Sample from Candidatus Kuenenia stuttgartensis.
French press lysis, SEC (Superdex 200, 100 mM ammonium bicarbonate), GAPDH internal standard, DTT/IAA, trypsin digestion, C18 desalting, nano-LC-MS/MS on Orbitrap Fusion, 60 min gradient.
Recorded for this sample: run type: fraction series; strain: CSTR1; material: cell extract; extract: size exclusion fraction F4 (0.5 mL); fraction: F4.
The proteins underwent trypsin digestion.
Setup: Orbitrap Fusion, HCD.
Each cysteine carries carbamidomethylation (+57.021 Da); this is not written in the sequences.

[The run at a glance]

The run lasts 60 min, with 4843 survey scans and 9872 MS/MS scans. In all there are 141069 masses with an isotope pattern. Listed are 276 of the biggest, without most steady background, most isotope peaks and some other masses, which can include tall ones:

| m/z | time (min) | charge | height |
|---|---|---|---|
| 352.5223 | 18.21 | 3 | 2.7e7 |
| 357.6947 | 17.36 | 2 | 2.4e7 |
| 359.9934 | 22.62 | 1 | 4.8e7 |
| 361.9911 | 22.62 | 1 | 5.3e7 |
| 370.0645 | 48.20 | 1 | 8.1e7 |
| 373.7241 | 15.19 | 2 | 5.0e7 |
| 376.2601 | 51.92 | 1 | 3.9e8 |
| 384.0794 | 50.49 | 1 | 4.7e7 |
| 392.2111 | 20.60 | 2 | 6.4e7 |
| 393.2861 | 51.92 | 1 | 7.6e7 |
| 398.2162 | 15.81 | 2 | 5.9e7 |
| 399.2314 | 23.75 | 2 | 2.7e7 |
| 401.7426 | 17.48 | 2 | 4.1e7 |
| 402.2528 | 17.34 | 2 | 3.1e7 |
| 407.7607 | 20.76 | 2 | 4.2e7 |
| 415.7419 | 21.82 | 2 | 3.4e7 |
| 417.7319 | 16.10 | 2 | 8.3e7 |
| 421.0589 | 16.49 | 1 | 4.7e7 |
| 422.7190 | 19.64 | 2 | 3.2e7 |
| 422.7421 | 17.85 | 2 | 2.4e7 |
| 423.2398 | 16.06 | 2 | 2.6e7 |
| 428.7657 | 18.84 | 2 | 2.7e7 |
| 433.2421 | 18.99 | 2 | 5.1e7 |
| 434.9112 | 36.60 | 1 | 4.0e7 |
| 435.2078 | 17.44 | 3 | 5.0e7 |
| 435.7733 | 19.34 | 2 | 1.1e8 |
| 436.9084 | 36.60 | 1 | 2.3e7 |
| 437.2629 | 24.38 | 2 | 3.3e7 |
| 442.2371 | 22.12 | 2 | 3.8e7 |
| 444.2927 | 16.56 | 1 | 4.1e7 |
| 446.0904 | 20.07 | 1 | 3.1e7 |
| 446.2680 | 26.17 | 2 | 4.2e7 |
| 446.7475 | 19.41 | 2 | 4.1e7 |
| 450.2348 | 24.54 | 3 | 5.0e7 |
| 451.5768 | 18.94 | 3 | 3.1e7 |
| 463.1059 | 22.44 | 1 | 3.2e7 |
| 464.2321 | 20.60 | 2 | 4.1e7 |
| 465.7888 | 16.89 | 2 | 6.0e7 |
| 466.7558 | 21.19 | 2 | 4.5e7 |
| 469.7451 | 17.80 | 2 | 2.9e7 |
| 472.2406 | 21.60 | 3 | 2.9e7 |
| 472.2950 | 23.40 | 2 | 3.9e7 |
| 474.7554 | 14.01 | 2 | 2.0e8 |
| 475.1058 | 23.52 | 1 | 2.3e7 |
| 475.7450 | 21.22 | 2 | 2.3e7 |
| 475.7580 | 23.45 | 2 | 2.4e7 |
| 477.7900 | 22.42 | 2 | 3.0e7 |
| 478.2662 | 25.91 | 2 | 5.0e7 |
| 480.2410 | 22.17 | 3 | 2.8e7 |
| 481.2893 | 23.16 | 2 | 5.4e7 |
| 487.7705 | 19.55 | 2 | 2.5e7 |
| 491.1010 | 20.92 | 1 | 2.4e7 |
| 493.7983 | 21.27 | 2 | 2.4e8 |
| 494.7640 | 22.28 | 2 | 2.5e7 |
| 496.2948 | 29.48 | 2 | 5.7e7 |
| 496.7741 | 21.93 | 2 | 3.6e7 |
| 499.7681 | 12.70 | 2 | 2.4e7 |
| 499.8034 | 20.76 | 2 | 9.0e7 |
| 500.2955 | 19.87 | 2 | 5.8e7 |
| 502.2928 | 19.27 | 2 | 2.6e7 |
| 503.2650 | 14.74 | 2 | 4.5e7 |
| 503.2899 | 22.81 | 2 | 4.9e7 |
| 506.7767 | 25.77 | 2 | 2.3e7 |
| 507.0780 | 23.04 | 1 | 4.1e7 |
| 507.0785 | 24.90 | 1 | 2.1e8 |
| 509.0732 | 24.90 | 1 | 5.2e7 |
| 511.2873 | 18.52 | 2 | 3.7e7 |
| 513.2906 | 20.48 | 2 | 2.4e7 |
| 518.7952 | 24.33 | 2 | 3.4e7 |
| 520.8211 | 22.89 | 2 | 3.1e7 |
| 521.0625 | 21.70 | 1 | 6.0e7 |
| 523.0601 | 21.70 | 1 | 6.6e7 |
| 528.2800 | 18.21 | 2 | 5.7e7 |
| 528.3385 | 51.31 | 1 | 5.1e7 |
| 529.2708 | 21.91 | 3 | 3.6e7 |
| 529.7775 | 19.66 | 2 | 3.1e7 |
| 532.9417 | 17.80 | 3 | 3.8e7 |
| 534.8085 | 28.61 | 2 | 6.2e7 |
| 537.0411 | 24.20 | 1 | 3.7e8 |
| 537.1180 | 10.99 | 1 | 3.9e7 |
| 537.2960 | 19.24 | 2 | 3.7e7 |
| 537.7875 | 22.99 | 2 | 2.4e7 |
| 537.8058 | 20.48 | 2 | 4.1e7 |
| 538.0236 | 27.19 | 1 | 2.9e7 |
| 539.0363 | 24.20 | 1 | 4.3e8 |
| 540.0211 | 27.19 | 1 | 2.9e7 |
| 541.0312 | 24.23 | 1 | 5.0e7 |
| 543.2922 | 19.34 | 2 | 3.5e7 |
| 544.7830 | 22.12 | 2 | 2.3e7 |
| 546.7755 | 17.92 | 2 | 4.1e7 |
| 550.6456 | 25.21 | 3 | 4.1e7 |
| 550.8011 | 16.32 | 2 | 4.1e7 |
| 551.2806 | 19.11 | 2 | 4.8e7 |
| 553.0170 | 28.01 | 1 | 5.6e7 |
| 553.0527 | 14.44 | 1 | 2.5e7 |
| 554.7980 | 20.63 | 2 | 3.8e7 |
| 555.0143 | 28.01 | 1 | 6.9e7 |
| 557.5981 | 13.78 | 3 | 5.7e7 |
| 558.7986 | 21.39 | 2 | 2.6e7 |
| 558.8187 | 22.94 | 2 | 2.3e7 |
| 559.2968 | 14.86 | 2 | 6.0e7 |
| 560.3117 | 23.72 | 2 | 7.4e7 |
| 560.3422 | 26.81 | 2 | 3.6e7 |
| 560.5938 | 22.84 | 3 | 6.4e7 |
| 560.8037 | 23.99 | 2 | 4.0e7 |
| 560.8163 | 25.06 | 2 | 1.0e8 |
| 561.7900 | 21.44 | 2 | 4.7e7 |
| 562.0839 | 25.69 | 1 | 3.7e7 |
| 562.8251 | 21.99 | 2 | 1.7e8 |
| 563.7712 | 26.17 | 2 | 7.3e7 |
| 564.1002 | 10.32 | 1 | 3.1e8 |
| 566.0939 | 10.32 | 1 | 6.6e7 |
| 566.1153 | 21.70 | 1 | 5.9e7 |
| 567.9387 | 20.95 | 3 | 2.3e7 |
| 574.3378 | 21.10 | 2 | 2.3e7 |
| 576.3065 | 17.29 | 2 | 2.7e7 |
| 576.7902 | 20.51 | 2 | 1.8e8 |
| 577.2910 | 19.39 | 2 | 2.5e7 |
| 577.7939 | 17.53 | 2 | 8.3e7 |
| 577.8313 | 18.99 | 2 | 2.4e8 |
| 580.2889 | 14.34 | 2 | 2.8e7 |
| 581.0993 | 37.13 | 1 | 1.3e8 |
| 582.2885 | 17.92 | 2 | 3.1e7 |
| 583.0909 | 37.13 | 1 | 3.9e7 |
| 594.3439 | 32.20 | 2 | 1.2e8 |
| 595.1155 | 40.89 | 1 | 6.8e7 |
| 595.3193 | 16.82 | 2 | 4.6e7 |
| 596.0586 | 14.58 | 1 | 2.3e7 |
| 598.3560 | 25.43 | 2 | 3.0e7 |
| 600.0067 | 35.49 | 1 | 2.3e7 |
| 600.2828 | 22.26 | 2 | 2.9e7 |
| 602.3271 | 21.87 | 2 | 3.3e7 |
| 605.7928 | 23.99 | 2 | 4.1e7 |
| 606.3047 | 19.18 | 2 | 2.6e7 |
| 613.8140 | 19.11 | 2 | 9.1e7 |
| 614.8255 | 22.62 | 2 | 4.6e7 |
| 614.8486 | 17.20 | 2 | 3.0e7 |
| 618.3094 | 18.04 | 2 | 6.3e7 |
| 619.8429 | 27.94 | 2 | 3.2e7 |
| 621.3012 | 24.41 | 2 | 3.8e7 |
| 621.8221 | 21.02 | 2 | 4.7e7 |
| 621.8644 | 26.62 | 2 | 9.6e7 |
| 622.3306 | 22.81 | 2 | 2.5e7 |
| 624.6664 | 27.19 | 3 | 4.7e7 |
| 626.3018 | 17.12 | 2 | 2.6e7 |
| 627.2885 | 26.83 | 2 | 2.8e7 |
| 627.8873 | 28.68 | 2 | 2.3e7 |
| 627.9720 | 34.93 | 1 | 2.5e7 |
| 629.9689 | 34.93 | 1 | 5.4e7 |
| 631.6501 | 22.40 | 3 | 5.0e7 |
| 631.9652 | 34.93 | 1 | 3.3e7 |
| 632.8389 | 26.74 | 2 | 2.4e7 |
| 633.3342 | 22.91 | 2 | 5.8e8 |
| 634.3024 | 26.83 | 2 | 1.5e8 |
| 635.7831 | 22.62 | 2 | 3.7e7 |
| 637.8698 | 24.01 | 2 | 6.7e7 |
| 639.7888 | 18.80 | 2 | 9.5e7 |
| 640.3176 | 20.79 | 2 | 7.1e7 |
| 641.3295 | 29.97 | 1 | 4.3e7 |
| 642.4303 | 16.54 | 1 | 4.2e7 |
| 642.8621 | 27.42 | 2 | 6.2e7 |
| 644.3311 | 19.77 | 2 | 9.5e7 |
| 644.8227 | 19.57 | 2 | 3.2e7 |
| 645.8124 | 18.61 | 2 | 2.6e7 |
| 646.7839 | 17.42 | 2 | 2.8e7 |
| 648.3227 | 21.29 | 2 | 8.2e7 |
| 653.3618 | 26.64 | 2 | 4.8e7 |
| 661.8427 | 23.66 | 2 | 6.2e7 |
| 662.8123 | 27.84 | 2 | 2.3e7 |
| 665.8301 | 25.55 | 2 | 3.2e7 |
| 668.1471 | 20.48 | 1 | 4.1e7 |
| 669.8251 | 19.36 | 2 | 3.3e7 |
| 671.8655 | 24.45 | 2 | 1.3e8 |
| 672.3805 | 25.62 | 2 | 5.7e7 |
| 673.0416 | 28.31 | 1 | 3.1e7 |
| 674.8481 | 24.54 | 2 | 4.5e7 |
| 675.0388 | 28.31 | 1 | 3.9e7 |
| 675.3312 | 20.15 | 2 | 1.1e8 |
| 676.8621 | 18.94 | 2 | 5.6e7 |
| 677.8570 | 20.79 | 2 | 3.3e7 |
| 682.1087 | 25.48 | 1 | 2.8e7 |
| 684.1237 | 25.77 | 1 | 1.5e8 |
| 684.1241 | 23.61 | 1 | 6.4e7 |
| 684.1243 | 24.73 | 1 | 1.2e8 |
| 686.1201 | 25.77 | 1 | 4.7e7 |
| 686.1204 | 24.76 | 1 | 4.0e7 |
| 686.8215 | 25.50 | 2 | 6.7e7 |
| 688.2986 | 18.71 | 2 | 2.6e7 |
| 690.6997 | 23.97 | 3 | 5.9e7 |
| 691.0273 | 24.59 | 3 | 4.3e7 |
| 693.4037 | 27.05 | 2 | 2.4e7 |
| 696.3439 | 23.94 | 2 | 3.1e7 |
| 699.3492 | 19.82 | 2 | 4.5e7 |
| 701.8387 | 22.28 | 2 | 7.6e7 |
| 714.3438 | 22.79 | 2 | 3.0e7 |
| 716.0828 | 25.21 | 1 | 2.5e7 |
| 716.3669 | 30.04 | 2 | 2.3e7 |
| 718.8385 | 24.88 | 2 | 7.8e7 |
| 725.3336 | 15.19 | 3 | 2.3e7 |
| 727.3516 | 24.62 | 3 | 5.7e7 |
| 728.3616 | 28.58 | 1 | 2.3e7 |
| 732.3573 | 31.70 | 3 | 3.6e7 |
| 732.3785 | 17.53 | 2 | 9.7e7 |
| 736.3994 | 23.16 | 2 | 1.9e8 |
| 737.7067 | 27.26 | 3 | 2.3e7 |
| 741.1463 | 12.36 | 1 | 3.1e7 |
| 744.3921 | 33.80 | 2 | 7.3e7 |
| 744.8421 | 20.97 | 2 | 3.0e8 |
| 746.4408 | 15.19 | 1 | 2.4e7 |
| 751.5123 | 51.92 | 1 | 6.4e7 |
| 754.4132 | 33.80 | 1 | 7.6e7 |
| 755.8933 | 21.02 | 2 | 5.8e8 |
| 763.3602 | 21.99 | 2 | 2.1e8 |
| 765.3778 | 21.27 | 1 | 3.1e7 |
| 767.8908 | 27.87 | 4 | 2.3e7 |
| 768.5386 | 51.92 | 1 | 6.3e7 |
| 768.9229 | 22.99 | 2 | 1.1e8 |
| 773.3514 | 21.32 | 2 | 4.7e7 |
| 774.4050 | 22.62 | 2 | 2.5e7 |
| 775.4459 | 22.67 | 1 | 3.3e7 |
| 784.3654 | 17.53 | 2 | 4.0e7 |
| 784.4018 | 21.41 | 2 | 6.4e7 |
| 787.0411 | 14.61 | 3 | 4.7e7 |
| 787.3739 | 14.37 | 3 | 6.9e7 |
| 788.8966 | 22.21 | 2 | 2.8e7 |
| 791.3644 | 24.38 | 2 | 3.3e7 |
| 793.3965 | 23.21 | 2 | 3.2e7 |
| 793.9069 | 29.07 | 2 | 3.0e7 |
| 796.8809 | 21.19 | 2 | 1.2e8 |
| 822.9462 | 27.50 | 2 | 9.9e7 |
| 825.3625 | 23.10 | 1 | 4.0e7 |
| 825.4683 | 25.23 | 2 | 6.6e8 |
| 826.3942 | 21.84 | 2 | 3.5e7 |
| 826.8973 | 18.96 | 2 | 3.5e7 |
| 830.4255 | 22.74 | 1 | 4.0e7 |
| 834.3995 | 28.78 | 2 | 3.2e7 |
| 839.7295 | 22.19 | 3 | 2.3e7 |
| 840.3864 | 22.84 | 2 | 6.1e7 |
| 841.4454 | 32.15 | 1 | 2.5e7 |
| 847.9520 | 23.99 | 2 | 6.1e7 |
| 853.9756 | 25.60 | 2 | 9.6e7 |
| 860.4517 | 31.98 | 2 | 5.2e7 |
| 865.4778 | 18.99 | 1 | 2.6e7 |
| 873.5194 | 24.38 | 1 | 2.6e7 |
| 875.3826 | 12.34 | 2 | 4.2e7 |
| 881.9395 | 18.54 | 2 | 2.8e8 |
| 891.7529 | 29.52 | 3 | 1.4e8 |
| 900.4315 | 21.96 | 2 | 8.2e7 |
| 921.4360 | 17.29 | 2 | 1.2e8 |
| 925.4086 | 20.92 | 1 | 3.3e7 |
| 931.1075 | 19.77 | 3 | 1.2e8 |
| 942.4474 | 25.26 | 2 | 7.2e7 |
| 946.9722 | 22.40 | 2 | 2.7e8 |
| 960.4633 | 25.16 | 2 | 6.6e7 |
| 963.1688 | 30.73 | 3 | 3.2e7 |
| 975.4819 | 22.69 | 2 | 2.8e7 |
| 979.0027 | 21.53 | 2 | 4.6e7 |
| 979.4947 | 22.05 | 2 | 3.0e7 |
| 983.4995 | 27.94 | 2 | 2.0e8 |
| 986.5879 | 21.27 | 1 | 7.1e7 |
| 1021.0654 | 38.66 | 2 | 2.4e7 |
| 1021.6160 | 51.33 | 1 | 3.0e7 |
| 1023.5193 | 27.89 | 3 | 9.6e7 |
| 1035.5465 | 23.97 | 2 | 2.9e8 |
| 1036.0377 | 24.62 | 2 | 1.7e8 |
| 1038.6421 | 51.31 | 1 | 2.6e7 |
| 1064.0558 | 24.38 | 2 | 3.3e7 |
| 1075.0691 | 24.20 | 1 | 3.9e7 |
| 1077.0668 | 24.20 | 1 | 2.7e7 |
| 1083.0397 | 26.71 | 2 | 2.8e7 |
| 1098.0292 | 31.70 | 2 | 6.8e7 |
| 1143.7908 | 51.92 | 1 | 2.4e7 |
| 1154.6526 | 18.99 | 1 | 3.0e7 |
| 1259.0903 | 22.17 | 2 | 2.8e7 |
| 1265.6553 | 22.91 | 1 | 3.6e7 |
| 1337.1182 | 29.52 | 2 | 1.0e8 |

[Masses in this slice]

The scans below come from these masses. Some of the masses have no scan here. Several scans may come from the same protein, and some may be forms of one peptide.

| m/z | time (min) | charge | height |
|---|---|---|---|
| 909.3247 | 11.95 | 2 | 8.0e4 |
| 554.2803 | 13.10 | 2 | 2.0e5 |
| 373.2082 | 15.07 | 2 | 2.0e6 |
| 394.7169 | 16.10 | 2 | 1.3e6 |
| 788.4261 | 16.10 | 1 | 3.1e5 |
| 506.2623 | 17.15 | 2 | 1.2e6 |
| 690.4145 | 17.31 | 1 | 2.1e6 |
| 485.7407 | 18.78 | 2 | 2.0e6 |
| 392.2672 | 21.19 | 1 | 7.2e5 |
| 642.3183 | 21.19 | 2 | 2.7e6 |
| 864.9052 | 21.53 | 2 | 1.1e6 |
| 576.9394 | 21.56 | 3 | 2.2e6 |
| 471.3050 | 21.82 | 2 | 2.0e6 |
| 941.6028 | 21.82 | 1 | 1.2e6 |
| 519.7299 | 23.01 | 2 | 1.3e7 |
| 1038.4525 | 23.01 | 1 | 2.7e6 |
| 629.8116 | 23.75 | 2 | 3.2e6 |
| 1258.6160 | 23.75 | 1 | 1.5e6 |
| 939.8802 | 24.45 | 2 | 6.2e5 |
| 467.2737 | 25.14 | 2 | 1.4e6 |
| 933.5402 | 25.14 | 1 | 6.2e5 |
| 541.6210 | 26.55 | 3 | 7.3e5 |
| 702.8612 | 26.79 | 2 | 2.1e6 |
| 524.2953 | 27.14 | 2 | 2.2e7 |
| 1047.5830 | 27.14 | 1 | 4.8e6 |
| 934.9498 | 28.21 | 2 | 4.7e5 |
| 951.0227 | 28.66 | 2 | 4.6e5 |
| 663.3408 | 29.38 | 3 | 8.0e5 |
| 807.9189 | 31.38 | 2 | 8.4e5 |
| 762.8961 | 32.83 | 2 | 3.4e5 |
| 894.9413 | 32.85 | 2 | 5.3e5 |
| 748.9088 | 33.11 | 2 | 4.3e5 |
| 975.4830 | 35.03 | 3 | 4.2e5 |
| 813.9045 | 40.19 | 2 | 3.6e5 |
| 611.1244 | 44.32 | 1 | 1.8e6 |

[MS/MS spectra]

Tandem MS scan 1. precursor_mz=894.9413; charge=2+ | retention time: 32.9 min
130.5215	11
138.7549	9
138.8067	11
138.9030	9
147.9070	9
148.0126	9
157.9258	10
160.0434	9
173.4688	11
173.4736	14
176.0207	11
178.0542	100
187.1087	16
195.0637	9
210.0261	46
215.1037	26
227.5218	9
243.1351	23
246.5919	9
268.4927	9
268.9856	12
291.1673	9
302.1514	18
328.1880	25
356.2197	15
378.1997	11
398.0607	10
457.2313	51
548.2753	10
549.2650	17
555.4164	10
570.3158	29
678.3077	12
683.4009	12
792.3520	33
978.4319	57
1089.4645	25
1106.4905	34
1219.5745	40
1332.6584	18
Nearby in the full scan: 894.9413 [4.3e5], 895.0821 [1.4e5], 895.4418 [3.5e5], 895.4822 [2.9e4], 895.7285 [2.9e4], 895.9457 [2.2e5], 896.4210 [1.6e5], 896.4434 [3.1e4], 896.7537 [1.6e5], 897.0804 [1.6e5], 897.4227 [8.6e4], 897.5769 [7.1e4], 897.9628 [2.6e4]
Ion assignments:
291.17 → y3 +SGK
378.20 → y4 +S
549.27 → y6 +GN
678.31 → y7 +E
792.35 → y8 +N
978.43 → y9 +W
1106.49 → y10 +Q
1219.57 → y11 +L
1332.66 → y12 +L
215.10 → b2 +DV
328.19 → b3 +L
457.23 → b4 +E
570.32 → b5 +L
683.40 → b6 +L
1089.46 → y10-NH3
187.11 → a2
243.14 → LE internal
356.22 → LEL internal
Candidates:
1) DVLELLQWNEGNSSGK, probability 0.99

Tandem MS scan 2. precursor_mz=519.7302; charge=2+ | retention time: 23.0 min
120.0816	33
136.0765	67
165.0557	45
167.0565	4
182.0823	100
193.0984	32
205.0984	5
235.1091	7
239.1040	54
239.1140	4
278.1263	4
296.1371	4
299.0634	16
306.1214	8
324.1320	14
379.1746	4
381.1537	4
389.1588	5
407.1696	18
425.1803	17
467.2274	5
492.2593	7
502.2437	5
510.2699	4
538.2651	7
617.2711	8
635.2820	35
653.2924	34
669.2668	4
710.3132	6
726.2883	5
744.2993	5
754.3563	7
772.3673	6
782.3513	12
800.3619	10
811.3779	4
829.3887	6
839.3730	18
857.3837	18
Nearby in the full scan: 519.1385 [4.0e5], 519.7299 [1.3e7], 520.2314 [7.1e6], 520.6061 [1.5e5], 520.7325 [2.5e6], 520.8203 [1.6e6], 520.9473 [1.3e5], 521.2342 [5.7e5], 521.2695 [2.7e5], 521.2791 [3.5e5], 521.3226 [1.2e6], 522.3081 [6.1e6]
Ion assignments:
182.08 → y1 +Y
239.10 → y2 +G
324.13 → b3 +EGH
425.18 → b4 +T
538.27 → b5 +I
653.29 → b6 +D
800.36 → b7 +F
857.38 → b8 +G
306.12 → b3-H2O
407.17 → b4-H2O
635.28 → b6-H2O
782.35 → b7-H2O
839.37 → b8-H2O
296.14 → a3
510.27 → a5
772.37 → a7
829.39 → a8
205.10 → FG internal
239.11 → HT internal
467.23 → HTID internal
120.08 → imm(F)
136.08 → imm(Y)
Candidates:
1) EGHTIDFGY, probability 0.99

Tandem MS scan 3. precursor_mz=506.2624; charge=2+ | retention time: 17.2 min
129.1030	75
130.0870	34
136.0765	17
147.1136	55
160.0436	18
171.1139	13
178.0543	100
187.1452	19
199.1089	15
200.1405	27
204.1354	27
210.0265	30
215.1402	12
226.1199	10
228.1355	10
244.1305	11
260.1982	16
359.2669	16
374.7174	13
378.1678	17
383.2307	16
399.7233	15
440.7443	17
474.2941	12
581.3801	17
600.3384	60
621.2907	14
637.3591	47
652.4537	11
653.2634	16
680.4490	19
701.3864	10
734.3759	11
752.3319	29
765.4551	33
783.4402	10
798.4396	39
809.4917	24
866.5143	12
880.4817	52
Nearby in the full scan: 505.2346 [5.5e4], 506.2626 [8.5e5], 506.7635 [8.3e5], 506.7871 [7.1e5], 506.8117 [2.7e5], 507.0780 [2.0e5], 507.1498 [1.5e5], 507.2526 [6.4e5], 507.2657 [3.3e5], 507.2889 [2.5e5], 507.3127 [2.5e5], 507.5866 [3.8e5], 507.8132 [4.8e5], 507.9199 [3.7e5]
Ion assignments:
147.11 → y1 +K
260.20 → y2 +I
359.27 → y3 +V
474.29 → y4 +D
637.36 → y5 +Y
765.46 → y6 +K
383.23 → y6²⁺
880.48 → y7 +D
440.74 → y7²⁺
653.26 → b5
752.33 → b6 +V
129.10 → y1-H2O
130.09 → y1-NH3
374.72 → y6-NH3²⁺
378.17 → YDV internal
136.08 → imm(Y)
Candidates:
1) MDKYDVIK, probability 0.99

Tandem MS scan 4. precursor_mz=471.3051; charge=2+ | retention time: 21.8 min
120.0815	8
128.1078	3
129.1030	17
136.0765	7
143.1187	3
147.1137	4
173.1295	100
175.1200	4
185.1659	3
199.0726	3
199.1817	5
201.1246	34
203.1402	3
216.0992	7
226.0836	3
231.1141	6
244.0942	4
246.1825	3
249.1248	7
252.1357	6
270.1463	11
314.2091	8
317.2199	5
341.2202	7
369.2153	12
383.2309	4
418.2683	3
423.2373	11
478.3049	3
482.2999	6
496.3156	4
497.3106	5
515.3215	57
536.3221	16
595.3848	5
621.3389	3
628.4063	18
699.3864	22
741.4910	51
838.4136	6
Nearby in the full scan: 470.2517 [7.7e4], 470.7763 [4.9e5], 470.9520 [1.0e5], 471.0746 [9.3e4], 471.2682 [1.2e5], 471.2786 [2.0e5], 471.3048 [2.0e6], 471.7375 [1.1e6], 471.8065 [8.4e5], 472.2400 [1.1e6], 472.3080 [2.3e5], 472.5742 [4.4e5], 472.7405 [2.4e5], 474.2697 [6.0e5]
Ion assignments:
147.11 → y1 +K
246.18 → y2 +V
317.22 → y3 +A
418.27 → y4 +T
515.32 → y5 +P
628.41 → y6 +L
741.49 → y7 +L
201.12 → b2 +TV
314.21 → b3 +L
129.10 → y1-H2O
497.31 → y5-H2O
173.13 → a2
252.14 → PTA-H2O internal
270.15 → PTA internal
369.22 → PTAV internal
383.23 → LPTA internal
Candidates:
1) TVLLPTAVK, probability 0.99

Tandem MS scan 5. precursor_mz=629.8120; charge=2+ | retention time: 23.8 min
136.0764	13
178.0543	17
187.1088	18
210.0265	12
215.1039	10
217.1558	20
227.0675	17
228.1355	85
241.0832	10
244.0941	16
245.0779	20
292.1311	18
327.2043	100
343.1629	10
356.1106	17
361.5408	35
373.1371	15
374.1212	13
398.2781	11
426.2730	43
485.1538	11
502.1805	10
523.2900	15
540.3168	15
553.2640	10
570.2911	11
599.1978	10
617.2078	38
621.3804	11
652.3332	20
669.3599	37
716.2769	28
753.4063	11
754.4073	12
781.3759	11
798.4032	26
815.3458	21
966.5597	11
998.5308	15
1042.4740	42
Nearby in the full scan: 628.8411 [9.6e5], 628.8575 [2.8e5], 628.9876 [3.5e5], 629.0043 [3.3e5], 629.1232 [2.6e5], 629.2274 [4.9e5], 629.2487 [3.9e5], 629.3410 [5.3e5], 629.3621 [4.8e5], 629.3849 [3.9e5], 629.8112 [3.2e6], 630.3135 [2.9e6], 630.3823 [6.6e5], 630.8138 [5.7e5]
Ion assignments:
217.16 → y2 +VV
228.14 → b2 +VQ
327.20 → b3 +V
426.27 → b4 +V
540.32 → b5 +N
669.36 → b6 +E
798.40 → b7 +E
1042.47 → b9 +ED
815.35 → y7-H2O
523.29 → b5-NH3
652.33 → b6-NH3
781.38 → b7-NH3
398.28 → a4
187.11 → DV-CO internal
215.10 → DV internal
227.07 → ED-H2O internal
244.09 → NE internal
245.08 → ED internal
343.16 → VNE internal
356.11 → EED-H2O internal
373.14 → NEE internal
374.12 → EED internal
502.18 → NEEE internal
Candidates:
1) VQVVNEEEDVV, probability 0.99

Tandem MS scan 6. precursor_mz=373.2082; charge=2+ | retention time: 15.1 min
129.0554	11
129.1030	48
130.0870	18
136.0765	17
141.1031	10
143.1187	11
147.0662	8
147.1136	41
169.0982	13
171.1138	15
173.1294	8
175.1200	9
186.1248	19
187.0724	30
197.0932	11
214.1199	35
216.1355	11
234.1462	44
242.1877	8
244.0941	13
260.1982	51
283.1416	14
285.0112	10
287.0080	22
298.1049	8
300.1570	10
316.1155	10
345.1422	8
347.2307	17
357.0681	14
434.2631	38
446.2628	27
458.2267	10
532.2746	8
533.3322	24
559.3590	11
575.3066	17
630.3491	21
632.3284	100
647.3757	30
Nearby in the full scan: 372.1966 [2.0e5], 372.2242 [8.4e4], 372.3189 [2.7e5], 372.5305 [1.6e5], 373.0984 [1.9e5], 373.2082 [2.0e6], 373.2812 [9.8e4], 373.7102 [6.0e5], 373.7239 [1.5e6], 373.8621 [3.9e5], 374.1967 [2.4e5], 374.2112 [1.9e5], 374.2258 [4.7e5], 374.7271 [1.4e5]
Ion assignments: none
Candidates: no confident match

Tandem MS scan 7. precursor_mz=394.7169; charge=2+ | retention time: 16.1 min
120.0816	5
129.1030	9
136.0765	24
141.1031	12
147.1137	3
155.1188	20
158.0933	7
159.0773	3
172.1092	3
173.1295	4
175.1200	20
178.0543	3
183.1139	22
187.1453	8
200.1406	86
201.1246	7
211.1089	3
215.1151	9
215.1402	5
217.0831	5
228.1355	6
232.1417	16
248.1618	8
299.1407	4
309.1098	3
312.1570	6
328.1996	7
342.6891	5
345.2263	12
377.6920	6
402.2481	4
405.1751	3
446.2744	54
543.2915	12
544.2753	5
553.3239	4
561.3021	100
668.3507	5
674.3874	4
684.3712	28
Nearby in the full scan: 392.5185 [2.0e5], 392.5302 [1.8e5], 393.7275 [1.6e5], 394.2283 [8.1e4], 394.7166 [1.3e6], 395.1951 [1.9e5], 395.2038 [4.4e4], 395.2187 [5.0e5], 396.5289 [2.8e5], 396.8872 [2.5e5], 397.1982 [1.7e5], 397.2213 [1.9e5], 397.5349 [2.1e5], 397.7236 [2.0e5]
Ion assignments:
175.12 → y1 +R
232.14 → y2 +G
345.23 → y3 +L
446.27 → y4 +T
561.30 → y5 +D
674.39 → y6 +I
228.14 → b2 +NI
158.09 → y1-NH3
215.12 → y2-NH3
328.20 → y3-NH3
543.29 → y5-H2O
544.28 → y5-NH3
211.11 → b2-NH3
200.14 → a2
187.15 → TL-CO internal
215.14 → TL internal
217.08 → DT internal
Candidates:
1) NIDTLGR, probability 0.98

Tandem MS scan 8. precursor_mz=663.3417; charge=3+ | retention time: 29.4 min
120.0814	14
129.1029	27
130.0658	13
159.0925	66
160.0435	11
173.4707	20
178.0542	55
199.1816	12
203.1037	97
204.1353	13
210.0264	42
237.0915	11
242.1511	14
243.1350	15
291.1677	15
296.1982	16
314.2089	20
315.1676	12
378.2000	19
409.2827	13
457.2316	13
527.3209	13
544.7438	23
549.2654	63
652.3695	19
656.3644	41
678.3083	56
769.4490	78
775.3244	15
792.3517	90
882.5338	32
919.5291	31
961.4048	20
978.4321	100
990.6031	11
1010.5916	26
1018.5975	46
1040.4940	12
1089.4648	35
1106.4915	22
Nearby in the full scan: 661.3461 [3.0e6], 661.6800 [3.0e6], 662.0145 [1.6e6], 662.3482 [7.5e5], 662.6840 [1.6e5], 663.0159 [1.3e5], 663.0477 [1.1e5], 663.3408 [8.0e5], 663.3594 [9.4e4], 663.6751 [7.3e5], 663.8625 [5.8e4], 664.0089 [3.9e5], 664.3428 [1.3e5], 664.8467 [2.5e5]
Against scan 1, this peptide measures about 199.14 Da heavier. Recurring here: scan 1's y3, y4, y6, y7, y8, y9 and y10. Shifted by that mass: scan 1's b3 to 527.32 (b5 here), b4 to 656.36 (b6 here), b5 to 769.45 (b7 here), b6 to 882.53 (b8 here).
Ion assignments:
204.14 → y2 +GK
291.17 → y3 +S
378.20 → y4 +S
549.27 → y6 +GN
678.31 → y7 +E
792.35 → y8 +N
978.43 → y9 +W
1106.49 → y10 +Q
315.17 → b3 +AKD
527.32 → b5 +VL
656.36 → b6 +E
769.45 → b7 +L
882.53 → b8 +L
1010.59 → b9 +Q
129.10 → y1-H2O
775.32 → y8-NH3
961.40 → y9-NH3
1089.46 → y10-NH3
544.74 → y10-H2O²⁺
242.15 → LQ internal
243.14 → LE internal
457.23 → DVLE internal
159.09 → imm(W)
Candidates:
1) AKDVLELLQWNEGNSSGK, probability 0.99

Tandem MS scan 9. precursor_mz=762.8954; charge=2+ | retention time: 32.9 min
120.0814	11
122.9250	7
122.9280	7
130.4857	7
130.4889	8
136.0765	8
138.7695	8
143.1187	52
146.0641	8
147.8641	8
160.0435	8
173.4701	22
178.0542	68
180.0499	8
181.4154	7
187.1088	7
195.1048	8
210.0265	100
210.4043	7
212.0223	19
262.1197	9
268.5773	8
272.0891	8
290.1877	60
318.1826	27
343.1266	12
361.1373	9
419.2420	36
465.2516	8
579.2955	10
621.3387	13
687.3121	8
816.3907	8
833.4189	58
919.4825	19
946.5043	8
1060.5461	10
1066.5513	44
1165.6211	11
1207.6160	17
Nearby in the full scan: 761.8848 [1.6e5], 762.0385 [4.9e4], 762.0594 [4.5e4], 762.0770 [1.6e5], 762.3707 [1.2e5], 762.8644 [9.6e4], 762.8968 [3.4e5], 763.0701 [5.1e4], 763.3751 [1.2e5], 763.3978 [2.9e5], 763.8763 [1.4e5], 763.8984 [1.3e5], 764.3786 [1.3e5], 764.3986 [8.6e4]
Ion assignments: none
Candidates: unknown

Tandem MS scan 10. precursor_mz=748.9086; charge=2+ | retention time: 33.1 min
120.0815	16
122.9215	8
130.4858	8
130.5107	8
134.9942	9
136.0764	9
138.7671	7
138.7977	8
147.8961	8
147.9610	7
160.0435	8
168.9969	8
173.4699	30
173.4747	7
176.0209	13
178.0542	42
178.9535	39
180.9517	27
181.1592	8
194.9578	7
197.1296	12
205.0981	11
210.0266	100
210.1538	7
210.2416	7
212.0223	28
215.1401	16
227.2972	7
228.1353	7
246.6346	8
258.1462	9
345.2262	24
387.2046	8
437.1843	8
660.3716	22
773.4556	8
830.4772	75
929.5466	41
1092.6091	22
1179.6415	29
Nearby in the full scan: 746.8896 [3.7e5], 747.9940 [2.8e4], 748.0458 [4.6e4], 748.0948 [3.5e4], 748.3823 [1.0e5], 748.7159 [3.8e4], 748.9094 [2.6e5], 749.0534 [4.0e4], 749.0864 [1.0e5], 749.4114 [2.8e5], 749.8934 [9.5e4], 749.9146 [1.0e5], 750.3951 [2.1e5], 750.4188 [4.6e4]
Ion assignments:
345.23 → y3 +GLR
660.37 → y6 +SLD
773.46 → y7 +I
830.48 → y8 +G
929.55 → y9 +V
1092.61 → y10 +Y
1179.64 → y11 +S
205.10 → b2 +FG
387.20 → b4-H2O
258.15 → GLS internal
120.08 → imm(F)
136.08 → imm(Y)
Candidates:
1) FGLSYVGISLDGLR, probability 0.99

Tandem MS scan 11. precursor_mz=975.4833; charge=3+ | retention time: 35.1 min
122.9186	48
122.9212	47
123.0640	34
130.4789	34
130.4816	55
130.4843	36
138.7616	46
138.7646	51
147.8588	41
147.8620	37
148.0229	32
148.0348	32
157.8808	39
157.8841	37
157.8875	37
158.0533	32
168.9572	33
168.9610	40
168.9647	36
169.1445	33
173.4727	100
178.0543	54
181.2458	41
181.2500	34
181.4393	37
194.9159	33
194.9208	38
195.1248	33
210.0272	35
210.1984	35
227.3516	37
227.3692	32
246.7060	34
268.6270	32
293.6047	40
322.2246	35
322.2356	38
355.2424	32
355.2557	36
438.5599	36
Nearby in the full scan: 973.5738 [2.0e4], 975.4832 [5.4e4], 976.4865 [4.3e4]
Ion assignments: none
Candidates: no reliable match

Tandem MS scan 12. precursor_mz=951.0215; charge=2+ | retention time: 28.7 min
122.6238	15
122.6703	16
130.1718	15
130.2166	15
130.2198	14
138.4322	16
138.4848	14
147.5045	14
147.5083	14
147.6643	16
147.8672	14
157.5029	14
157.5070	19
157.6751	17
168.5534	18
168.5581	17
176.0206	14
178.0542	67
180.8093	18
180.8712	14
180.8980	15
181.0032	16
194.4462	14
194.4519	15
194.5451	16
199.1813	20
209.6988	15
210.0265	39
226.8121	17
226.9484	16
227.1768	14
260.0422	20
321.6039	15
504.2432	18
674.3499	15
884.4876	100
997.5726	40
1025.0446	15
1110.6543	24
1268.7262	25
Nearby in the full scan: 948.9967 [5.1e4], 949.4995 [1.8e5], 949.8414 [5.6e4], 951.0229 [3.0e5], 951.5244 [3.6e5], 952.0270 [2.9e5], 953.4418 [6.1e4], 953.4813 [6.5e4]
Ion assignments:
504.24 → y4
674.35 → y6 +AV
884.49 → y8 +PL
997.57 → y9 +I
1110.65 → y10 +I
1268.73 → y12 +SA
227.18 → b2 +II
199.18 → a2
Candidates:
1) IIYNESAIIPLAVENNK, probability 0.90

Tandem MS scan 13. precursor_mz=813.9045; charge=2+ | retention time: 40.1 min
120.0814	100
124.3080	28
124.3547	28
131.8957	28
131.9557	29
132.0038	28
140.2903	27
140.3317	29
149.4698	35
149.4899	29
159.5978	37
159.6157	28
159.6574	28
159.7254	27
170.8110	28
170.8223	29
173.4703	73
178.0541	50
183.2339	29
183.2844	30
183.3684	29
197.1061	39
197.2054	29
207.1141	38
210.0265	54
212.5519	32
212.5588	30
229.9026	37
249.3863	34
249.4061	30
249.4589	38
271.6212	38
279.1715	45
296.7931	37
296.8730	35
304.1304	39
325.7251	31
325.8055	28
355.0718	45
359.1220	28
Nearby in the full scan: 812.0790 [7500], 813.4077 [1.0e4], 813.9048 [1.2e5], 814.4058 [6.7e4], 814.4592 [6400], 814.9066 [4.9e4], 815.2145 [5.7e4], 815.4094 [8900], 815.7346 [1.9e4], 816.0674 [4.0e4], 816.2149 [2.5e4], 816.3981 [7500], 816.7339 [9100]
Ion assignments: none
Candidates: unassigned

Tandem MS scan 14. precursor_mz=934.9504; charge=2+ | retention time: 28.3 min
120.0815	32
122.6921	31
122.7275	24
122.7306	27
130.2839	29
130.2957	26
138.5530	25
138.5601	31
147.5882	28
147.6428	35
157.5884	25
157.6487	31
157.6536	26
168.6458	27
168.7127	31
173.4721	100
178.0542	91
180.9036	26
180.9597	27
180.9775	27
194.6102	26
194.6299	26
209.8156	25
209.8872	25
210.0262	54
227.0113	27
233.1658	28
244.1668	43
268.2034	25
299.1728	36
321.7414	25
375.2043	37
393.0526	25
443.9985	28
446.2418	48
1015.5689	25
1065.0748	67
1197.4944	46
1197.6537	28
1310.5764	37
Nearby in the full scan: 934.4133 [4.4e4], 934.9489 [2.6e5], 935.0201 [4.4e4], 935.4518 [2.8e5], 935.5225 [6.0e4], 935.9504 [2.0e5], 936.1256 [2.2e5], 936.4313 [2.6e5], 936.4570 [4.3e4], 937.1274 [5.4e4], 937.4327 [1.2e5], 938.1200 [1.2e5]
Ion assignments:
244.17 → y2 +PK
1197.49 → y11
1310.58 → y12 +I
375.20 → b3 +FIN
446.24 → b4 +A
233.17 → a2
120.08 → imm(F)
Candidates:
1) FINALIESTEGYDGDPK, probability 0.90

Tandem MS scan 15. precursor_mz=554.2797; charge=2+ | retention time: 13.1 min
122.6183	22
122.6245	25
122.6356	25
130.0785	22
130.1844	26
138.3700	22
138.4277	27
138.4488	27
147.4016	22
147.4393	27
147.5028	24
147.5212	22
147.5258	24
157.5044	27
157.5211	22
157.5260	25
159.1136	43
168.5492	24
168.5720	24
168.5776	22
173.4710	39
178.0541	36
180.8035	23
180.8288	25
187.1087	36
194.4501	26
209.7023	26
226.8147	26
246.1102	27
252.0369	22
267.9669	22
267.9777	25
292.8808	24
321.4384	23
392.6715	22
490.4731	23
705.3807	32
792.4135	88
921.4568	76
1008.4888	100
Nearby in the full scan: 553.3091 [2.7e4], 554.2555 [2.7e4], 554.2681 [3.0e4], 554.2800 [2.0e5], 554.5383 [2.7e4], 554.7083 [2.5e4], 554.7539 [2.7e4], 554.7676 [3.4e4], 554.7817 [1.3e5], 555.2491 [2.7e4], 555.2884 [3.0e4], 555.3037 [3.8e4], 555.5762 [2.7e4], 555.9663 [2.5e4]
Ion assignments:
705.38 → y6
792.41 → y7 +S
921.46 → y8 +E
1008.49 → y9 +S
187.11 → b2 +VS
159.11 → a2
Candidates:
1) VSESTNETLK, probability 0.90

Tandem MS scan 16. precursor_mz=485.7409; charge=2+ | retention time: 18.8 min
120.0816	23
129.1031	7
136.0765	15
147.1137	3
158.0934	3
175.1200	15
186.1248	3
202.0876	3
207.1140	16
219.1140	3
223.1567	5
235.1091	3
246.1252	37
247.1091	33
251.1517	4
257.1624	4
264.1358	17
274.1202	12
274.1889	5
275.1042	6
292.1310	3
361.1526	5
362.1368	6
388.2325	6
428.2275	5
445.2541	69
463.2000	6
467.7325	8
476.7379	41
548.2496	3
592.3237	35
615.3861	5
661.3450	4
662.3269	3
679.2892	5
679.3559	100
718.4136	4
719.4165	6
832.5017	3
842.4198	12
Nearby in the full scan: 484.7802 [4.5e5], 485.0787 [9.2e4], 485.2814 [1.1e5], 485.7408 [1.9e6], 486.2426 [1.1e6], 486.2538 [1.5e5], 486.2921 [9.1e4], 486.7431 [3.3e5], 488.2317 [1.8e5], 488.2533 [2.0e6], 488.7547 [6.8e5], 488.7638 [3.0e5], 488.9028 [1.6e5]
Ion assignments:
175.12 → y1 +R
274.19 → y2 +V
388.23 → y3 +N
445.25 → y4 +G
592.32 → y5 +F
679.36 → y6 +S
842.42 → y7 +Y
292.13 → b2 +QY
158.09 → y1-NH3
257.16 → y2-NH3
428.23 → y4-NH3
661.35 → y6-H2O
662.33 → y6-NH3
274.12 → b2-H2O
275.10 → b2-NH3
361.15 → b3-H2O
362.14 → b3-NH3
679.29 → b6-H2O
264.14 → a2
476.74 → prec-H2O²⁺
207.11 → SF-CO internal
235.11 → SF internal
120.08 → imm(F)
136.08 → imm(Y)
Candidates:
1) QYSFGNVR, probability 0.99

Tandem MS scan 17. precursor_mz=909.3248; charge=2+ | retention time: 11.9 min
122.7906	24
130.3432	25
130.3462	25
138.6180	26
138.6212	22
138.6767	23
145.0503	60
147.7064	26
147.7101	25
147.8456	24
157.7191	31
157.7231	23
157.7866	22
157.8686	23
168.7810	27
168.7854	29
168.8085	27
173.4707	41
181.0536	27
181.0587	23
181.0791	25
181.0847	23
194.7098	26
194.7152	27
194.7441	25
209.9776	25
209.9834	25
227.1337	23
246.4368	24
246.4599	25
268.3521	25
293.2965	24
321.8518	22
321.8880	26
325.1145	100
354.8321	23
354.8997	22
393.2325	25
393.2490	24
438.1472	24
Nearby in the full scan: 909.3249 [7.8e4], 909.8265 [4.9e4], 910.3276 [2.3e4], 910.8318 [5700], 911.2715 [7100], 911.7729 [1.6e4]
Ion assignments: none
Candidates: unidentified

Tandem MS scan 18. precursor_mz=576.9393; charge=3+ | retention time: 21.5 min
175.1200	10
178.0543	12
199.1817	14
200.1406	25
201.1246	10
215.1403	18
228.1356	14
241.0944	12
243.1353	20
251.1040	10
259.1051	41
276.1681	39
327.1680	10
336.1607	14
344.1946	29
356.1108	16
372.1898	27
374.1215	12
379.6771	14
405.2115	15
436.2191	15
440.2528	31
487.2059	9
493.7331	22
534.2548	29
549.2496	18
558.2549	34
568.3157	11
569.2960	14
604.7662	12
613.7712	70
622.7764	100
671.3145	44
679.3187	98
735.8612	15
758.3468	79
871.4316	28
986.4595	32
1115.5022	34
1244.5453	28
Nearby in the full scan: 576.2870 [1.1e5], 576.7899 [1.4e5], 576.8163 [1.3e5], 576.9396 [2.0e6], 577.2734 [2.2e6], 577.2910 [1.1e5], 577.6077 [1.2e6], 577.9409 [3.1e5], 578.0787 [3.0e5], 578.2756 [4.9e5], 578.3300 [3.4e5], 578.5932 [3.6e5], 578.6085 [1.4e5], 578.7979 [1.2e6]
Ion assignments:
175.12 → y1 +R
276.17 → y2 +T
405.21 → y3 +E
534.25 → y4 +E
671.31 → y5 +H
336.16 → y5²⁺
758.35 → y6 +S
379.68 → y6²⁺
871.43 → y7 +L
436.22 → y7²⁺
986.46 → y8 +D
493.73 → y8²⁺
1115.50 → y9 +E
558.25 → y9²⁺
1244.55 → y10 +E
622.78 → y10²⁺
679.32 → y11²⁺ +I
735.86 → y12²⁺ +L
259.11 → b3 +GSN
372.19 → b4 +L
549.25 → y9-H2O²⁺
613.77 → y10-H2O²⁺
241.09 → b3-H2O
344.19 → a4
200.14 → NL-CO internal
201.12 → LS internal
215.14 → IE-CO internal
228.14 → NL internal
243.14 → IE internal
356.11 → EED-H2O internal
374.12 → EED internal
487.21 → IEED internal
Candidates:
1) GSNLIEEDLSHEETR, probability 0.99

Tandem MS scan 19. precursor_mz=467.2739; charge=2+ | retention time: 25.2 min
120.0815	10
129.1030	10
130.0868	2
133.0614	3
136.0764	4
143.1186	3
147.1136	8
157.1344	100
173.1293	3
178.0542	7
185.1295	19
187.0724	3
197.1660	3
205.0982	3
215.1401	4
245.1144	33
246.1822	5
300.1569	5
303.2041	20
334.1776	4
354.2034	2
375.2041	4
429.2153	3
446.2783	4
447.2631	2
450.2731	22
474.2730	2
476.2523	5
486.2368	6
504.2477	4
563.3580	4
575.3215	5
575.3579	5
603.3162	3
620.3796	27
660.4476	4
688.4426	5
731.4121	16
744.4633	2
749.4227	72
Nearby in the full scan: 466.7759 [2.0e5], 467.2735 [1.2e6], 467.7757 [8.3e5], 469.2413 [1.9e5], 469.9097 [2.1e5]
Ion assignments:
147.11 → y1 +K
246.18 → y2 +V
303.20 → y3 +G
450.27 → y4 +F
563.36 → y5 +I
620.38 → y6 +G
749.42 → y7 +E
185.13 → b2 +AI
129.10 → y1-H2O
130.09 → y1-NH3
731.41 → y7-H2O
157.13 → a2
187.07 → EG internal
205.10 → FG internal
300.16 → IEG internal
375.20 → GIFG internal
120.08 → imm(F)
Candidates:
1) AIEGIFGVK, probability 0.99

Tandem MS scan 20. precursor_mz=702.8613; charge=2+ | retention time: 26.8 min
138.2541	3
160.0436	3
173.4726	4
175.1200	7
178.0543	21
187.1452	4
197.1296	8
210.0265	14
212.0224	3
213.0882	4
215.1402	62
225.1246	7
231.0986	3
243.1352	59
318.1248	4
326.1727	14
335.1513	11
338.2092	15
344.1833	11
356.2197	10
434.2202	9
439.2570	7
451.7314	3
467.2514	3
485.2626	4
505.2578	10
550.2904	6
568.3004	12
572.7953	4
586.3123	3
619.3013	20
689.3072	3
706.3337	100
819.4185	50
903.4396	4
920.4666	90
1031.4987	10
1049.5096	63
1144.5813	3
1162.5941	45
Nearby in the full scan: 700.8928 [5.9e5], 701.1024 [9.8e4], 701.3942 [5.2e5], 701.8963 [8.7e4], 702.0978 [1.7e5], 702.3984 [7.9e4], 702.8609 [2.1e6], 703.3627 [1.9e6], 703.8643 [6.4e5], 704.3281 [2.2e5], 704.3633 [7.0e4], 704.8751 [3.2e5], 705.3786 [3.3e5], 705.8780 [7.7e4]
Ion assignments:
175.12 → y1 +R
335.15 → y2 +C
434.22 → y3 +V
505.26 → y4 +A
619.30 → y5 +N
706.33 → y6 +S
819.42 → y7 +I
920.47 → y8 +T
1049.51 → y9 +E
1162.59 → y10 +L
243.14 → b2 +EI
356.22 → b3 +L
485.26 → b4 +E
586.31 → b5 +T
318.12 → y2-NH3
689.31 → y6-NH3
903.44 → y8-NH3
451.73 → y8-H2O²⁺
1031.50 → y9-H2O
1144.58 → y10-H2O
572.80 → y10-H2O²⁺
225.12 → b2-H2O
338.21 → b3-H2O
467.25 → b4-H2O
568.30 → b5-H2O
215.14 → a2
213.09 → ET-H2O internal
231.10 → ET internal
326.17 → LET-H2O internal
344.18 → LET internal
Candidates:
1) EILETISNAVCR, probability 0.99

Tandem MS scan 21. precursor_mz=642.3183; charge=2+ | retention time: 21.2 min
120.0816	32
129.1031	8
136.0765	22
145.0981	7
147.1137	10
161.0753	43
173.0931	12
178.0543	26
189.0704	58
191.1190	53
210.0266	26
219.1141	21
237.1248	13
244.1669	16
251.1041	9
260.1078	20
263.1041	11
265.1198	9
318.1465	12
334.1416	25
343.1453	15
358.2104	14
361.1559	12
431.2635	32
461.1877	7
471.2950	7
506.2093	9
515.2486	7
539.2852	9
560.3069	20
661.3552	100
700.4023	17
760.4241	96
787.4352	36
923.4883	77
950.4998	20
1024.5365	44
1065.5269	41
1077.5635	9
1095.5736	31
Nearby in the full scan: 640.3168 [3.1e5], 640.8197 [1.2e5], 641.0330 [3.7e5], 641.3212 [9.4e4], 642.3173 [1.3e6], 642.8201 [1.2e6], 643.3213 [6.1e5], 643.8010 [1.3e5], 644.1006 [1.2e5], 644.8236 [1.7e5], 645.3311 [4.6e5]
Ion assignments:
147.11 → y1 +K
431.26 → y4 +GNL
560.31 → y5 +E
661.36 → y6 +T
760.42 → y7 +V
923.49 → y8 +Y
1024.54 → y9 +T
1095.57 → y10 +A
189.07 → b2 +GM
260.11 → b3 +A
361.16 → b4 +T
129.10 → y1-H2O
1077.56 → y10-H2O
539.29 → y10-H2O²⁺
343.15 → b4-H2O
506.21 → b5-H2O
161.08 → a2
145.10 → AT-CO internal
173.09 → AT internal
237.12 → TY-CO internal
265.12 → TY internal
136.08 → imm(Y)
Candidates:
1) GMATYVTEGNLK, probability 0.99

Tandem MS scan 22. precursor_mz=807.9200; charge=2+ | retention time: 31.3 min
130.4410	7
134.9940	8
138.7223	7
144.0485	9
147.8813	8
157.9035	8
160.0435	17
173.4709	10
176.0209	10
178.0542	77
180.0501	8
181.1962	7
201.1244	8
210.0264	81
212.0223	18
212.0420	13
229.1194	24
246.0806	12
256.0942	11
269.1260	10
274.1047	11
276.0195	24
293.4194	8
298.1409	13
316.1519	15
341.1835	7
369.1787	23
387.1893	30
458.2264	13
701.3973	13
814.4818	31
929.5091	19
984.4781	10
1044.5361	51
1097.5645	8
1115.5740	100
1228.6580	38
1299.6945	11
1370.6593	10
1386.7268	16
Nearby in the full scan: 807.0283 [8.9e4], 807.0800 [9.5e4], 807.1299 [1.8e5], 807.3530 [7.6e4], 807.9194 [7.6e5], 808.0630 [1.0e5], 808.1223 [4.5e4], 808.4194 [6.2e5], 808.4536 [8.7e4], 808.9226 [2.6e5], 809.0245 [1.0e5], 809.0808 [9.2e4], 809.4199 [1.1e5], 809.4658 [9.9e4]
Ion assignments:
1299.69 → y10
1386.73 → y11 +S
229.12 → b2 +ID
316.15 → b3 +S
298.14 → b3-H2O
201.12 → a2
Candidates:
1) IDSMLYERTAIFR, probability 0.25

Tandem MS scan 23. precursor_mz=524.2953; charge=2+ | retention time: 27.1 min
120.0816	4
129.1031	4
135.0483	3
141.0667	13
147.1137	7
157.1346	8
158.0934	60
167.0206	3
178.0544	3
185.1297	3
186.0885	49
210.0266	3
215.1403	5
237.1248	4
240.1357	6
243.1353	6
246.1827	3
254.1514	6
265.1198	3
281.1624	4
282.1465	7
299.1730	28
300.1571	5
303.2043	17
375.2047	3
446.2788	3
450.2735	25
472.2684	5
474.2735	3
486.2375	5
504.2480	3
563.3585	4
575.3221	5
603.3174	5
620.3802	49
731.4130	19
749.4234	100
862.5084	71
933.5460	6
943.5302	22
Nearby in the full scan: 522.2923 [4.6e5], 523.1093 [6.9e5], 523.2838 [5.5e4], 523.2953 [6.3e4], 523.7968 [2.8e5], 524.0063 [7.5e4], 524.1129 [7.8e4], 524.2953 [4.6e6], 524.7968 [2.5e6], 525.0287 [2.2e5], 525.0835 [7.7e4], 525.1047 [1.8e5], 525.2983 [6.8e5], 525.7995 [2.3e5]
Compared with scan 19, the neutral mass is about 114.04 Da heavier. The peaks in common include that scan's y1, y2, y3, y4, y5, y6 and y7. Shifted by that mass: scan 19's b2 to 299.17 (b3 here).
Ion assignments:
147.11 → y1 +K
246.18 → y2 +V
303.20 → y3 +G
450.27 → y4 +F
563.36 → y5 +I
620.38 → y6 +G
749.42 → y7 +E
862.51 → y8 +I
933.55 → y9 +A
186.09 → b2 +NA
299.17 → b3 +I
129.10 → y1-H2O
731.41 → y7-H2O
281.16 → b3-H2O
282.15 → b3-NH3
158.09 → a2
157.13 → AI-CO internal
185.13 → AI internal
215.14 → IE-CO internal
243.14 → IE internal
300.16 → IEG internal
375.20 → GIFG internal
120.08 → imm(F)
Candidates:
1) NAIEGIFGVK, probability 0.99

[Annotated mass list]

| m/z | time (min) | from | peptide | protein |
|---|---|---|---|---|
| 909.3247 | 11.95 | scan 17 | unassigned | - |
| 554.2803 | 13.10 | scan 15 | VSESTNETLK | Putative membrane protein (Q1PYN5) |
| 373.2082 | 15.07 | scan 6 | unassigned | - |
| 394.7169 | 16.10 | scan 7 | NIDTLGR | RplI |
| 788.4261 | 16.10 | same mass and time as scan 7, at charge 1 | NIDTLGR | RplI |
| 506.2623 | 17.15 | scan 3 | MDKYDVIK | rplW |
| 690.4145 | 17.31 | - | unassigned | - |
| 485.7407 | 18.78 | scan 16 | QYSFGNVR | moaA |
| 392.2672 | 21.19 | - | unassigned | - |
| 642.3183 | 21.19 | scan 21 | GMATYVTEGNLK | RplI |
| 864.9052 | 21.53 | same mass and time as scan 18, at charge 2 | GSNLIEEDLSHEETR | moaA |
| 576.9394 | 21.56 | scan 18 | GSNLIEEDLSHEETR | moaA |
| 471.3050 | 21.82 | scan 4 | TVLLPTAVK | hsp |
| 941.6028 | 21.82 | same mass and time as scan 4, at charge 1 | TVLLPTAVK | hsp |
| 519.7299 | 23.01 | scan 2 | EGHTIDFGY | rplW |
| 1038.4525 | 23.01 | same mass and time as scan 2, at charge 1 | EGHTIDFGY | rplW |
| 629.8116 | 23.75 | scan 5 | VQVVNEEEDVV | RplI |
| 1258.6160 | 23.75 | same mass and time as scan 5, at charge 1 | VQVVNEEEDVV | RplI |
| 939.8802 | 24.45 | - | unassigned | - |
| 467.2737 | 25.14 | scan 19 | AIEGIFGVK | rplW |
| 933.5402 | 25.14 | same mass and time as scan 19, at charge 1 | AIEGIFGVK | rplW |
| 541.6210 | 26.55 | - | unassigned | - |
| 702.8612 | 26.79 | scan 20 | EILETISNAVCR | RplI |
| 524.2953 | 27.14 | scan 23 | NAIEGIFGVK | rplW |
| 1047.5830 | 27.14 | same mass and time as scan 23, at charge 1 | NAIEGIFGVK | rplW |
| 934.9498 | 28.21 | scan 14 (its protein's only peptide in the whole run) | FINALIESTEGYDGDPK | folE (rests on one peptide) |
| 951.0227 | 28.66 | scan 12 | IIYNESAIIPLAVENNK | Putative membrane protein (Q1PYN5) |
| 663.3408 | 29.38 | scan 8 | AKDVLELLQWNEGNSSGK | moaA |
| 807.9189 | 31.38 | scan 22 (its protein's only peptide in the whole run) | IDSMLYERTAIFR (only a guess) | YhcG N-terminal domain-containing protein (A0A6G7GML5), if the peptide is right (rests on one peptide) |
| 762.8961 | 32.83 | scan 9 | unassigned | - |
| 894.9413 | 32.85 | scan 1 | DVLELLQWNEGNSSGK | moaA |
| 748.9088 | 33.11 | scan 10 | FGLSYVGISLDGLR | moaA |
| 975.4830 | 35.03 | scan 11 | unassigned | - |
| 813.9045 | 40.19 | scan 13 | unassigned | - |
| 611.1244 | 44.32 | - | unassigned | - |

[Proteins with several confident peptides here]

- Scans 1, 8, 10, 16 and 18: 5 peptides of Pre-heme d1 synthase (moaA, Q1Q045, Kuenenia stuttgartiensis). These scans cover residues 137-150, 220-234, 280-297 and 316-323 of its 408 residues.
- Scans 2, 3, 19 and 23: 4 peptides of Large ribosomal subunit protein uL23 (rplW, Q1Q136, Kuenenia stuttgartiensis). These scans cover residues 1-8, 41-50 and 85-93 of its 93 residues.
- Scans 5, 7, 20 and 21: 4 peptides of Large ribosomal subunit protein bL9 (RplI, Q1Q7I4, Kuenenia stuttgartiensis). These scans cover residues 8-14, 34-45, 67-78 and 142-152 of its 152 residues.
- Scans 12 and 15: 2 peptides of Putative membrane protein (KsCSTR_10690, Q1PYN5, Kuenenia stuttgartiensis). These scans cover residues 283-299 and 762-771 of its 1136 residues.